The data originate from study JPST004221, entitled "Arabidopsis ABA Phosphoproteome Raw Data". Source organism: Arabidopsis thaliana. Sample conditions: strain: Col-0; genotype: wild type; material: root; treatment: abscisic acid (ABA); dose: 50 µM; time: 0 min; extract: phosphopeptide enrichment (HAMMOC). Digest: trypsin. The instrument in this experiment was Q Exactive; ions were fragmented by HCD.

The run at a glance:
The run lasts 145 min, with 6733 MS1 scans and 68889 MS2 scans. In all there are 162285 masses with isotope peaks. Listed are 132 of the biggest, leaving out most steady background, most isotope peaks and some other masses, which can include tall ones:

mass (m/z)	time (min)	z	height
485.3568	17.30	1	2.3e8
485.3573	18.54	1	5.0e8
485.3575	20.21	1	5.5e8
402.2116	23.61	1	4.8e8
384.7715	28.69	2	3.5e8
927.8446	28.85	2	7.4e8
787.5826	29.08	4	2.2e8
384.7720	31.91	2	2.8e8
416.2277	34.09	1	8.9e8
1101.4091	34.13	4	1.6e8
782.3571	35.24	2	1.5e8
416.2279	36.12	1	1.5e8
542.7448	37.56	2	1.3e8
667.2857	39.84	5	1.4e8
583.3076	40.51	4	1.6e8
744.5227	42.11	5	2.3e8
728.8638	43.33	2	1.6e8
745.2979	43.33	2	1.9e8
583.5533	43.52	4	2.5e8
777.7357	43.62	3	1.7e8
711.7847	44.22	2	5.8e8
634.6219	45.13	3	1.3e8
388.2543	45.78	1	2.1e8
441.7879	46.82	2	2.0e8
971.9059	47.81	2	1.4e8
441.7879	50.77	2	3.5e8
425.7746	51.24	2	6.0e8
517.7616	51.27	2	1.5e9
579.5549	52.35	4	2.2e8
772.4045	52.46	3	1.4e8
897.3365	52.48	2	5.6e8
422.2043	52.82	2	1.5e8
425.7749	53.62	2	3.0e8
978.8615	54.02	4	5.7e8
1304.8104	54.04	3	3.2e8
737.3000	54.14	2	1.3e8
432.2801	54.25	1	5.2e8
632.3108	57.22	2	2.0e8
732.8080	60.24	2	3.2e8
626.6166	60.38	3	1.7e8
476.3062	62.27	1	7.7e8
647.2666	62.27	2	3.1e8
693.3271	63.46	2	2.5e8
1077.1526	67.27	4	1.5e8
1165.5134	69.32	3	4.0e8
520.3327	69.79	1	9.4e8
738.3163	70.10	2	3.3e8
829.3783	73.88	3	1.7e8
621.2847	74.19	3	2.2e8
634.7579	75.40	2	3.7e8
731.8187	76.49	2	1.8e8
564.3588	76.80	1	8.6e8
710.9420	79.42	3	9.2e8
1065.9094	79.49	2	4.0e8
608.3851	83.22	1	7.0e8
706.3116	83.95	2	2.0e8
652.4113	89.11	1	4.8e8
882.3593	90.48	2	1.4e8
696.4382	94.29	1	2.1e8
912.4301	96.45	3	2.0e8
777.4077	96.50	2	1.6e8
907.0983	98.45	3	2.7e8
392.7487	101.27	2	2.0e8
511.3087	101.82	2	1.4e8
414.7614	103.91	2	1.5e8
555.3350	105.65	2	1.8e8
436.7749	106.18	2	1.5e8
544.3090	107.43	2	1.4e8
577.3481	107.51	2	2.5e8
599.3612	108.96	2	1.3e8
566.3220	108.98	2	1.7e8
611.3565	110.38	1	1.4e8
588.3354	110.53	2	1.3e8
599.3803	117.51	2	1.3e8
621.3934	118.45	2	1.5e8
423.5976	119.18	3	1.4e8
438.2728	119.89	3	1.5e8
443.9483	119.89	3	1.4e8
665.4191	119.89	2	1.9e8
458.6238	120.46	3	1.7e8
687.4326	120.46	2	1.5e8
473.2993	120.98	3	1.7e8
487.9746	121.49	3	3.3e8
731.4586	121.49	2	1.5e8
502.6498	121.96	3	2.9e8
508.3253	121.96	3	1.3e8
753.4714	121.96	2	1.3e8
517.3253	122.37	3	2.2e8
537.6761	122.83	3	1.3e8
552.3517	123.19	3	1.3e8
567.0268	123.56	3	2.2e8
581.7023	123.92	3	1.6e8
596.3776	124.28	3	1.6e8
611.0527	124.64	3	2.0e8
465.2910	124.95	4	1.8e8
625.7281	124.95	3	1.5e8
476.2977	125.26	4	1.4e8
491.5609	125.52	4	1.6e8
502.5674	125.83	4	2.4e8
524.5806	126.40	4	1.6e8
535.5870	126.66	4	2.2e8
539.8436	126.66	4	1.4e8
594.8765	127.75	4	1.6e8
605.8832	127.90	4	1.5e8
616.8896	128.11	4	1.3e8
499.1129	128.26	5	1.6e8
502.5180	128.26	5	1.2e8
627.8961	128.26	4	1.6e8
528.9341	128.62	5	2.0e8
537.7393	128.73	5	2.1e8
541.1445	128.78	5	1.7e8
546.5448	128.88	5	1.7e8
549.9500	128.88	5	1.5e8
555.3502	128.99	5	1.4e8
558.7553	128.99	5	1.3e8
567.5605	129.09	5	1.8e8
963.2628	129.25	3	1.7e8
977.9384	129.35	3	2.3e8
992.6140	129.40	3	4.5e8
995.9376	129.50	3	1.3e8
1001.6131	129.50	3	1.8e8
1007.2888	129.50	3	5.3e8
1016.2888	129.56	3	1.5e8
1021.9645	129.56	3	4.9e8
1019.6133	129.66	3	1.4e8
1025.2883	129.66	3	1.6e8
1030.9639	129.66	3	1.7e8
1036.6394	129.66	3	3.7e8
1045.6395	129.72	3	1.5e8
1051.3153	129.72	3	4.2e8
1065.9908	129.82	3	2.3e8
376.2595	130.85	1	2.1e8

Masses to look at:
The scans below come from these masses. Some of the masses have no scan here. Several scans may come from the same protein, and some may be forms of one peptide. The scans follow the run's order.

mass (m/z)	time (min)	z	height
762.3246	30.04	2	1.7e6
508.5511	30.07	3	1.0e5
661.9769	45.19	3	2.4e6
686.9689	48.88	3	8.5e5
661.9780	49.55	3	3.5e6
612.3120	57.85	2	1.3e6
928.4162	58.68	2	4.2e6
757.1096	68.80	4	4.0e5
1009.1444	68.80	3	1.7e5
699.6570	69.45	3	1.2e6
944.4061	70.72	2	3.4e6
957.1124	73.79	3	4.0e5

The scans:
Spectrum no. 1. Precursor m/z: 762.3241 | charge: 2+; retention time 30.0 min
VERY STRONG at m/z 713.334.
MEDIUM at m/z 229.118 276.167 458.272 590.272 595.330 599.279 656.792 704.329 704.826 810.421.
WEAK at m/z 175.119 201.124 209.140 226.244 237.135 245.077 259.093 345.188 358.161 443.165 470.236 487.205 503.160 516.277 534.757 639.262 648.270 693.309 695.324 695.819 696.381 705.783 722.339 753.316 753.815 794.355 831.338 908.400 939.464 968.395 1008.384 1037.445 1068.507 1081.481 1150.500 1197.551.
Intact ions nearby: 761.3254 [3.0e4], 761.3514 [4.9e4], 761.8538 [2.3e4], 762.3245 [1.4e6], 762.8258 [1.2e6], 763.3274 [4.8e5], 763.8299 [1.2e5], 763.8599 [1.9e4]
What each peak is:
175.119: y1
201.124: a2
229.118: b2
245.077: int(DE)
259.093: int(EE)
276.167: y2
345.188: y3-H3PO4
358.161: b3
443.165: y3
458.272: y4-H3PO4
470.236: y8-H3PO4^2+
487.205: b4
503.160: int(DEEE)
534.757: y9-H3PO4^2+
595.330: y5-H3PO4
599.279: y10-H3PO4^2+
639.262: y10-H2O^2+
648.270: y10^2+
656.792: y11-H3PO4^2+
693.309: y5
696.381: y6-H3PO4
705.783: y11^2+
713.334: precursor-H3PO4^2+
753.316: precursor-H2O^2+
753.815: precursor-NH3^2+
794.355: y6
810.421: y7-H3PO4
831.338: b7
908.400: y7
939.464: y8-H3PO4
968.395: b8
1037.445: y8
1068.507: y9-H3PO4
1081.481: b9
1150.500: b10-H3PO4
1197.551: y10-H3PO4
Suggested sequence: LDEEENTHIS(ph)TR (0.98)
Protein: Probable LRR receptor-like serine/threonine-protein kinase At1g53440 (At1g53440, C0LGG9) (or a close relative)

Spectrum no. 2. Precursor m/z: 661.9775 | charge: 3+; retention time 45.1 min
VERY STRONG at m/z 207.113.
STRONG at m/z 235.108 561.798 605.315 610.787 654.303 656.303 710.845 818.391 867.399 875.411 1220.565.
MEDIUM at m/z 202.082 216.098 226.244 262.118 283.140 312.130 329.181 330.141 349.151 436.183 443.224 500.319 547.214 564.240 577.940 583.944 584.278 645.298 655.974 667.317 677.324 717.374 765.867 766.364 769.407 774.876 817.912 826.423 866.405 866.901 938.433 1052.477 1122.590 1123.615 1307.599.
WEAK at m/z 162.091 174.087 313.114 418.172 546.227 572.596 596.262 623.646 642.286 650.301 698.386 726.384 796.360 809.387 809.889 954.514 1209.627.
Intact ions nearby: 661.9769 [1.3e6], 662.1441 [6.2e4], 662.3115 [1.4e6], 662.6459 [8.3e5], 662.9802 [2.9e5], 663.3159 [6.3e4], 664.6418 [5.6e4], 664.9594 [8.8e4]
What each peak is:
174.087: int(NS-CO)
202.082: int(NS)
207.113: a2
216.098: int(SQ)
235.108: b2
262.118: int(FN)
283.140: int(PAN)
312.130: int(NSQ-H2O)
329.181: int(SQL)
330.141: int(NSQ)
349.151: b3
418.172: b4-H2O
436.183: b4
443.224: int(NSQL)
500.319: y4
546.227: b5-H2O
547.214: b5-NH3
561.798: y11-H3PO4^2+
564.240: b5
583.944: y16^3+
584.278: y16^3+ 13C
605.315: y12-H3PO4^2+
610.787: y11^2+
645.298: y12-H2O^2+
654.303: y12^2+
655.974: precursor-H2O^3+
656.303: precursor-NH3^3+
667.317: y5
677.324: b6
698.386: y6-H3PO4
710.845: y13^2+
765.867: y14-H2O^2+
766.364: y14-NH3^2+
774.876: y14^2+
796.360: y6
809.387: y15-H2O^2+
809.889: y15-H2O^2+ 13C
818.391: y15^2+
826.423: y16-H3PO4^2+
866.405: y16-H2O^2+
866.901: y16-NH3^2+
867.399: y7
875.411: y16^2+
938.433: y8
1052.477: y9
1122.590: y11-H3PO4
1209.627: y12-H3PO4
1220.565: y11
1307.599: y12
Suggested sequence: SFNSQLSPANAAES(ph)PQKK (0.99)
Protein: ARM repeat superfamily protein (Q9LHK2)

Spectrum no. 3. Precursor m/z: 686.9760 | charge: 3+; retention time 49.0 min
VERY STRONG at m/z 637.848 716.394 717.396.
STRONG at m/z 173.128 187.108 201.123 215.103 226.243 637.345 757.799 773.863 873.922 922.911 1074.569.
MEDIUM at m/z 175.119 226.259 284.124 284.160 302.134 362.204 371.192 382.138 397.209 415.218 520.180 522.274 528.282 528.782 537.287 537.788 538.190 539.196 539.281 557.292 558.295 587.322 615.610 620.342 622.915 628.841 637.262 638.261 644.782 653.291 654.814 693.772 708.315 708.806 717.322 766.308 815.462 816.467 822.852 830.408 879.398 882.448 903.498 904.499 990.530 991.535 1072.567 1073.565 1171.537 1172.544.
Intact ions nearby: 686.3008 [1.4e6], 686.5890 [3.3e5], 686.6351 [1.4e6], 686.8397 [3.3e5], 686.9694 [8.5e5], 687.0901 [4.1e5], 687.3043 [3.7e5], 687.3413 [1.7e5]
What each peak is:
175.119: y1
187.108: a2
215.103: b2
284.124: b3-H2O
302.134: b3
397.209: b4-H2O
415.218: b4
615.610: y16^3+
653.291: y12-H3PO4^2+
693.772: y12-NH3^2+
717.322: y13-H3PO4^2+
757.799: y13-NH3^2+
766.308: y13^2+
773.863: y14-H3PO4^2+
822.852: y14^2+
830.408: y15-H3PO4^2+
873.922: y16-H3PO4^2+
879.398: y15^2+
922.911: y16^2+
Suggested sequence: DVSLLQQEEGNSSSSS(ph)RR (0.20) or DVSLLQQEEGNSSSS(ph)SRR (0.20) or DVSLLQQEEGNSSS(ph)SSRR (0.20) or DVSLLQQEEGNS(ph)SSSSRR (0.15) or other (0.25)
Protein: Probable LRR receptor-like serine/threonine-protein kinase At1g53440 (At1g53440, C0LGG9), if the peptide is right

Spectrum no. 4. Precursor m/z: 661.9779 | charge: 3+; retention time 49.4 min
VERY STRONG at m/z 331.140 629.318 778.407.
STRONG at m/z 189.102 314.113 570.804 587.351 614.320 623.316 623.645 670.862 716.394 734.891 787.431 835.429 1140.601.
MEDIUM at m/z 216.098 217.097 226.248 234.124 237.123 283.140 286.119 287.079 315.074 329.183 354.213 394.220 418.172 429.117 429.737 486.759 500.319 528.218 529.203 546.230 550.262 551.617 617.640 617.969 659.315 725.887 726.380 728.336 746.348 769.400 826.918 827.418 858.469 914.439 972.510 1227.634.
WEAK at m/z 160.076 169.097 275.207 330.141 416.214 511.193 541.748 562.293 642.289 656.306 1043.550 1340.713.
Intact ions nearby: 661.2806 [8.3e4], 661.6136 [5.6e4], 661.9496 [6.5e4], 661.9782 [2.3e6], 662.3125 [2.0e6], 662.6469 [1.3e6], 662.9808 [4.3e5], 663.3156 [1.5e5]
What each peak is:
169.097: int(PA)
216.098: int(SQ)
217.097: b2-H3PO4
275.207: y2
283.140: int(PAN)
287.079: a2
315.074: b2
329.183: int(SQL)
330.141: int(NSQ)
331.140: b3-H3PO4
354.213: int(PQK)
394.220: y7^2+
416.214: int(SQLS)
418.172: b4-H3PO4
429.117: b3
429.737: y8^2+
486.759: y9^2+
500.319: y4
546.230: b5-H3PO4
562.293: y11-NH3^2+
570.804: y11^2+
587.351: y5
614.320: y12^2+
629.318: precursor-H3PO4^3+
656.306: precursor-NH3^3+
659.315: b6-H3PO4
670.862: y13^2+
716.394: y6
725.887: y14-H2O^2+
726.380: y14-NH3^2+
734.891: y14^2+
746.348: b7-H3PO4
769.400: y15-H2O^2+
778.407: y15^2+
787.431: y7
826.918: y16-NH3^2+
827.418: y16-NH3^2+ 13C
835.429: y16^2+
858.469: y8
914.439: b9-H3PO4
972.510: y9
1043.550: y10
1140.601: y11
1227.634: y12
1340.713: y13
Suggested sequence: S(ph)FNSQLSPANAAESPQKK (0.99)
Protein: ARM repeat superfamily protein (Q9LHK2)

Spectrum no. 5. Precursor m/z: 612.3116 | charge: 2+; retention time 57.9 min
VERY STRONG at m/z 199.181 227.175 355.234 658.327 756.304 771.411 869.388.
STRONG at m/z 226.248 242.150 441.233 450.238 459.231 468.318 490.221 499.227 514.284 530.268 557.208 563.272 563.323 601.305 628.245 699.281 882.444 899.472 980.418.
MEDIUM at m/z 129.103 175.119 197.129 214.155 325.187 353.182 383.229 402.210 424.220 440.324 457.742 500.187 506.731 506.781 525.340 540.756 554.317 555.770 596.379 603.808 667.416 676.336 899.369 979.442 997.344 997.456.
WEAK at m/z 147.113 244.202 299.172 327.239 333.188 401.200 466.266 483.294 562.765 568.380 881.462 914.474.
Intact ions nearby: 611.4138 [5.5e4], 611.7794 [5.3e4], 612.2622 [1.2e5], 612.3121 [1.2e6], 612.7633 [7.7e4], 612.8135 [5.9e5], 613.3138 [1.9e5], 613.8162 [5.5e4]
What each peak is:
175.119: y1
199.181: a2
214.155: int(LQ-CO)
227.175: b2
242.150: int(LQ)
299.172: int(QLG)
327.239: a3
333.188: y3
355.234: b3
402.210: y4-H3PO4
440.324: a4
450.238: y10-H3PO4^2+
459.231: y5-H3PO4
468.318: b4
490.221: y10-H2O^2+
499.227: y10^2+
500.187: y4
506.781: y11-H3PO4^2+
525.340: b5
530.268: y6-H3PO4
555.770: y11^2+
557.208: y5
563.323: precursor-H3PO4^2+
568.380: a6
596.379: b6
601.305: y7-H3PO4
628.245: y6
658.327: y8-H3PO4
667.416: b7
699.281: y7
756.304: y8
771.411: y9-H3PO4
869.388: y9
899.472: y10-H3PO4
979.442: y10-H2O
980.418: y10-NH3
997.456: y10
Suggested sequence: LLQLGAAGS(ph)ASR (0.80) or LLQLGAAGSAS(ph)R (0.20)
Protein: ARM repeat superfamily protein (Q9LHK2)

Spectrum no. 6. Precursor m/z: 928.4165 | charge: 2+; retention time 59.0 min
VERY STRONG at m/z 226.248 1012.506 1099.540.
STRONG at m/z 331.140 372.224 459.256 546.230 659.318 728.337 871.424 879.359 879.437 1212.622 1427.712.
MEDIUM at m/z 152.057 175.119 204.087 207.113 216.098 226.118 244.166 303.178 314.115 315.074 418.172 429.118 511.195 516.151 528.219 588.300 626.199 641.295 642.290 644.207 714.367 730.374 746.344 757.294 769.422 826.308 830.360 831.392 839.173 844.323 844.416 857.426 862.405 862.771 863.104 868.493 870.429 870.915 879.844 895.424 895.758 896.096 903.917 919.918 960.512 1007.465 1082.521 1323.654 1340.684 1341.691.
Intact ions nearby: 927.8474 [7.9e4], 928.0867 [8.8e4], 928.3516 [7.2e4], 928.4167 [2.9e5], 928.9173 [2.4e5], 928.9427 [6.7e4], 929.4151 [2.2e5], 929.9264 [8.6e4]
Compared with scan 4, this peptide measures about 128.09 Da lighter. Recurring here: scan 4's b2 and b3. Moved by the same mass: scan 4's y4 to 372.224 (y3 here), y5 to 459.256 (y4 here), y6 to 588.300 (y5 here), y8 to 730.374 (y7 here), y9 to 844.416 (y8 here).
What each peak is:
216.098: int(SQ)
226.118: int(PQ)
315.074: b2
331.140: b3-H3PO4
372.224: y3
418.172: b4-H3PO4
429.118: b3
459.256: y4
516.151: b4
546.230: b5-H3PO4
588.300: y5
626.199: b5-H2O
644.207: b5
659.318: b6-H3PO4
714.367: y14^2+
730.374: y7
746.344: b7-H3PO4
757.294: b6
826.308: b7-H2O
844.323: b7
844.416: y8
1012.506: y10
1082.521: y11-NH3
1099.540: y11
1212.622: y12
1323.654: y13-NH3
1340.684: y13
1341.691: y13 13C
1427.712: y14
Suggested sequence: S(ph)FNSQLSPANAAESPQK (0.99)
Protein: ARM repeat superfamily protein (Q9LHK2)

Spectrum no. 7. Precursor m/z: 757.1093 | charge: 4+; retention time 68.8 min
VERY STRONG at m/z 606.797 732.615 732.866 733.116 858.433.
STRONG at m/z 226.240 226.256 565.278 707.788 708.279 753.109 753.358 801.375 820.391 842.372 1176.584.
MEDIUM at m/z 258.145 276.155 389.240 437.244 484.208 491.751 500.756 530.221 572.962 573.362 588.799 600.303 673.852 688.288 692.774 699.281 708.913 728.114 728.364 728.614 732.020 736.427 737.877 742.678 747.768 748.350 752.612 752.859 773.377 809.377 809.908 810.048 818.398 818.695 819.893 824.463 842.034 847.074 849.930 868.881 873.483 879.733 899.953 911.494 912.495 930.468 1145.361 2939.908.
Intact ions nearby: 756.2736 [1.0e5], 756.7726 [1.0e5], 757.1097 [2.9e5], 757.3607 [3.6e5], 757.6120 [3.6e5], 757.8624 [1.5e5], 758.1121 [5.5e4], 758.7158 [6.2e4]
What each peak is:
258.145: y2-H2O
276.155: y2
389.240: y3
437.244: y7^2+
491.751: b9-H2O^2+
500.756: b9^2+
530.221: b4
565.278: b10^2+
573.362: y5
588.799: y10^2+
606.797: b11-H3PO4^2+
673.852: y12^2+
688.288: b6
732.615: precursor-H3PO4^4+
732.866: precursor-H3PO4^4+ 13C
733.116: precursor-H3PO4^4+ 13C2
736.427: y6
737.877: y14^2+
752.612: precursor-H2O^4+
752.859: precursor-NH3^4+
753.109: precursor-NH3^4+ 13C
753.358: precursor-NH3^4+ 13C2
773.377: a7
801.375: b7
809.908: y16^2+
819.893: b17-H3PO4^2+
820.391: b17-H3PO4^2+ 13C
842.034: b24^3+
849.930: y17-NH3^2+
858.433: y17^2+
868.881: b17^2+
873.483: y7
879.733: b25^3+
899.953: y18-H3PO4^2+
1176.584: y10
Suggested sequence: REEDASLKAET(ph)PGSGAGISSEHYAILEK (0.99)
Protein: ASI1-immunoprecipitated protein 3 (AIPP3, Q8RXT5)

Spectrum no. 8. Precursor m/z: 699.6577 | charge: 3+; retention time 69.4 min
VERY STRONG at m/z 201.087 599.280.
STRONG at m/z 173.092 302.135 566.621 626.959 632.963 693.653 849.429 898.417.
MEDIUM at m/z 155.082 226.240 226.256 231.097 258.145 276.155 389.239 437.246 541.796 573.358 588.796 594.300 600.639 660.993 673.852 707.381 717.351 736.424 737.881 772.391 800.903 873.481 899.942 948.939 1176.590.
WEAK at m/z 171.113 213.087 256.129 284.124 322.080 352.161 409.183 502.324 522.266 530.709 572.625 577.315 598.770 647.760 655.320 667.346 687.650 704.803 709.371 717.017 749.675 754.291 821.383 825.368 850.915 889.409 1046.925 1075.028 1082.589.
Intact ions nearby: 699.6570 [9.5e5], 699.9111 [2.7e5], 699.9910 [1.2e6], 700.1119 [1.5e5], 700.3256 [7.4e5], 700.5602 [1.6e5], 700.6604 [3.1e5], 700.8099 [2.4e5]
Relative to scan 7, this peptide measures about 928.46 Da lighter. The peaks in common include that scan's y5, y6, y7, y7^2+, y10, y10^2+, y12^2+ and y14^2+.
What each peak is:
155.082: int(PG)
171.113: int(GI)
173.092: a2
201.087: b2
213.087: int(ET-H2O)
231.097: int(ET)
256.129: int(TPG)
258.145: y2-H2O
276.155: y2
284.124: b3-H2O
302.135: b3
322.080: int(PGS(ph))
389.239: y3
437.246: y7^2+
502.324: y4
573.358: y5
588.796: y10^2+
599.280: y17^3+
632.963: y18^3+
673.852: y12^2+
693.653: precursor-H2O^3+
709.371: y13^2+
736.424: y6
737.881: y14^2+
772.391: y15-H3PO4^2+
800.903: y16-H3PO4^2+
821.383: y15^2+
849.429: y17-H3PO4^2+
873.481: y7
889.409: y17-H2O^2+
898.417: y17^2+
948.939: y18^2+
1176.590: y10
Suggested sequence: AETPGS(ph)GAGISSEHYAILEK (0.99)
Protein: ASI1-immunoprecipitated protein 3 (AIPP3, Q8RXT5)

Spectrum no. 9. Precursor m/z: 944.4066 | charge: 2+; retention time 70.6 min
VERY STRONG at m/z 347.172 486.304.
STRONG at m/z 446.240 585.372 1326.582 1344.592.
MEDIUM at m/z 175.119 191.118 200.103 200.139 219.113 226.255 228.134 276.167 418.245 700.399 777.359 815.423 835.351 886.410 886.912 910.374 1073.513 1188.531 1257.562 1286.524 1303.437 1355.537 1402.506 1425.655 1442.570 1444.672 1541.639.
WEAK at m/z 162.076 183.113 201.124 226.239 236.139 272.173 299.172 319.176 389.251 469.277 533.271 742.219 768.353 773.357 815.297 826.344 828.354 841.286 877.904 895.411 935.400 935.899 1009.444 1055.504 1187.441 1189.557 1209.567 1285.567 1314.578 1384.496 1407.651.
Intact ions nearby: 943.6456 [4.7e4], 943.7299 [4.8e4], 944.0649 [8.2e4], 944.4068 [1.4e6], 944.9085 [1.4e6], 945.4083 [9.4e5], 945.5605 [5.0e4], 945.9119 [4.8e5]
What each peak is:
175.119: y1
191.118: a2
200.103: int(AQ)
200.139: int(QV-CO)
219.113: b2
228.134: int(QV)
276.167: y2
299.172: int(AQV)
319.176: a3
347.172: b3
389.251: y3
418.245: a4
446.240: b4
469.277: y4-NH3
486.304: y4
533.271: b5
585.372: y5
700.399: y6
815.297: b7
815.423: y7
826.344: y14-H2O^2+
835.351: y14^2+
895.411: precursor-H3PO4^2+
935.400: precursor-H2O^2+
935.899: precursor-NH3^2+
1055.504: y9-H2O
1073.513: y9
1188.531: y10
1257.562: y11-H3PO4
1303.437: b11
1344.592: y12-H3PO4
1355.537: y11
1384.496: b12-H2O
1402.506: b12
1442.570: y12
1541.639: y13
Suggested sequence: FAQVSS(ph)DEEDDVPITR (0.99)
Protein: ASI1-immunoprecipitated protein 3 (AIPP3, Q8RXT5)

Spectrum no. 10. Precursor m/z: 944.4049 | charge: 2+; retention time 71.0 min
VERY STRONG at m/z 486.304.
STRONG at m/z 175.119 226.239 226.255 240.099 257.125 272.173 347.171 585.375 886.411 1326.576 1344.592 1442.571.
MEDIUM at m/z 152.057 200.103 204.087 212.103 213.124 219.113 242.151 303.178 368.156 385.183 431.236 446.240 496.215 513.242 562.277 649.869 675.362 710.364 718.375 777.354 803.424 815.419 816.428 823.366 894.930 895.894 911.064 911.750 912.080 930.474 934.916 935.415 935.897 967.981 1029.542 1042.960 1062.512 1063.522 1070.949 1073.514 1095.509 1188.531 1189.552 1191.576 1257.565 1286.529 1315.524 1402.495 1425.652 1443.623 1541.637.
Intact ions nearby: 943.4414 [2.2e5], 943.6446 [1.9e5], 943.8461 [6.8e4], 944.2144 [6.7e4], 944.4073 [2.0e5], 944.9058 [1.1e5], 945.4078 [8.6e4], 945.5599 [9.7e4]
Same precursor as scan 9 and at about the same time. The peaks in common include scan 9's y1, y4, y5, y7, y9, y10, y12 and y13.
What each peak is:
175.119: y1
219.113: b2
347.171: b3
446.240: b4
486.304: y4
585.375: y5
815.419: y7
935.897: precursor-NH3^2+
1073.514: y9
1188.531: y10
1257.565: y11-H3PO4
1344.592: y12-H3PO4
1402.495: b12
1442.571: y12
1541.637: y13
Suggested sequence: FAQVSS(ph)DEEDDVPITR (0.85) or FAQVS(ph)SDEEDDVPITR (0.15)
Protein: ASI1-immunoprecipitated protein 3 (AIPP3, Q8RXT5)

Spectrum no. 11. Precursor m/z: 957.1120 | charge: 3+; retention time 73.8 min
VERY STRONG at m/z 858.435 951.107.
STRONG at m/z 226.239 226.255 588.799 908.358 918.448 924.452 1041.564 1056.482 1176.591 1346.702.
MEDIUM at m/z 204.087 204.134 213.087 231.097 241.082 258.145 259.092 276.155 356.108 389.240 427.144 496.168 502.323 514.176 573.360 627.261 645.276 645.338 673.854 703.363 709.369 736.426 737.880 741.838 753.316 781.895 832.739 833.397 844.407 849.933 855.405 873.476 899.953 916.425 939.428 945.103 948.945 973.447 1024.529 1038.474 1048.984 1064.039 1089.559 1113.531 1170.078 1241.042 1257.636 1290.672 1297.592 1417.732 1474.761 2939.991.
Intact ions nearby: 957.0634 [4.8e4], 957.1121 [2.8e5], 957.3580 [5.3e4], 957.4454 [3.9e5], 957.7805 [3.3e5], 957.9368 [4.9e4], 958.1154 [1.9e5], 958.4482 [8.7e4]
Against scan 7, this peptide measures about 156.09 Da lighter. The peaks in common include scan 7's y5, y6, y7, y10, y10^2+, y12^2+, y14^2+ and y17^2+. Shifted by that mass: scan 7's b7 to 645.276 (b6 here).
What each peak is:
231.097: a2
241.082: b2-H2O
258.145: y2-H2O
259.092: b2
276.155: y2
356.108: b3-H2O
389.240: y3
427.144: b4-H2O
502.323: y4
514.176: b5-H2O
573.360: y5
588.799: y10^2+
627.261: b6-H2O
645.276: b6
645.338: y11^2+
673.854: y12^2+
709.369: y13^2+
736.426: y6
737.880: y14^2+
741.838: b16-H3PO4^2+
753.316: b15-H2O^2+
832.739: y24^3+
844.407: b8
849.933: y17-NH3^2+
858.435: y17^2+
873.476: y7
899.953: y18-H3PO4^2+
924.452: precursor-H3PO4^3+
948.945: y18^2+
951.107: precursor-H2O^3+
973.447: b9
1048.984: y20^2+
1056.482: b10-H3PO4
1064.039: y21-H3PO4^2+
1089.559: y9
1176.591: y10
1241.042: b24^2+
1297.592: b25^2+
1346.702: y12
1417.732: y13
1474.761: y14
Suggested sequence: EEDASLKAET(ph)PGSGAGISSEHYAILEK (0.99)
Protein: ASI1-immunoprecipitated protein 3 (AIPP3, Q8RXT5)

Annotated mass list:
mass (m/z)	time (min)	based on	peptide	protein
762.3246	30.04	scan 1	LDEEENTHIS(ph)TR	At1g53440 (or a close relative)
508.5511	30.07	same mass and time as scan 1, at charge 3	LDEEENTHIS(ph)TR	At1g53440 (or a close relative)
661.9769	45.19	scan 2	SFNSQLSPANAAES(ph)PQKK	ARM repeat superfamily protein (Q9LHK2)
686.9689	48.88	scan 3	DVSLLQQEEGNSSSSS(ph)RR (only a guess)	At1g53440, if the peptide is right
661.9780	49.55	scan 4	S(ph)FNSQLSPANAAESPQKK	ARM repeat superfamily protein (Q9LHK2)
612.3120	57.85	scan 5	LLQLGAAGS(ph)ASR (site uncertain)	ARM repeat superfamily protein (Q9LHK2)
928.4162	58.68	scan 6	S(ph)FNSQLSPANAAESPQK	ARM repeat superfamily protein (Q9LHK2)
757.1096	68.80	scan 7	REEDASLKAET(ph)PGSGAGISSEHYAILEK	AIPP3
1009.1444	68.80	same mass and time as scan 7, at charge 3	REEDASLKAET(ph)PGSGAGISSEHYAILEK	AIPP3
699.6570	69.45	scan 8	AETPGS(ph)GAGISSEHYAILEK	AIPP3
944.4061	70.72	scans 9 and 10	FAQVSS(ph)DEEDDVPITR	AIPP3
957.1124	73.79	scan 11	EEDASLKAET(ph)PGSGAGISSEHYAILEK	AIPP3

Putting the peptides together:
- Scans 2, 4, 5 and 6: 3 peptides of ARM repeat superfamily protein (Q9LHK2). These scans cover residues 45-56 and 247-264 of its 1213 residues.
- Scans 7, 8, 9, 10 and 11: 4 peptides of ASI1-immunoprecipitated protein 3 (AIPP3, Q8RXT5). These scans cover residues 7-22 and 308-335 of its 587 residues.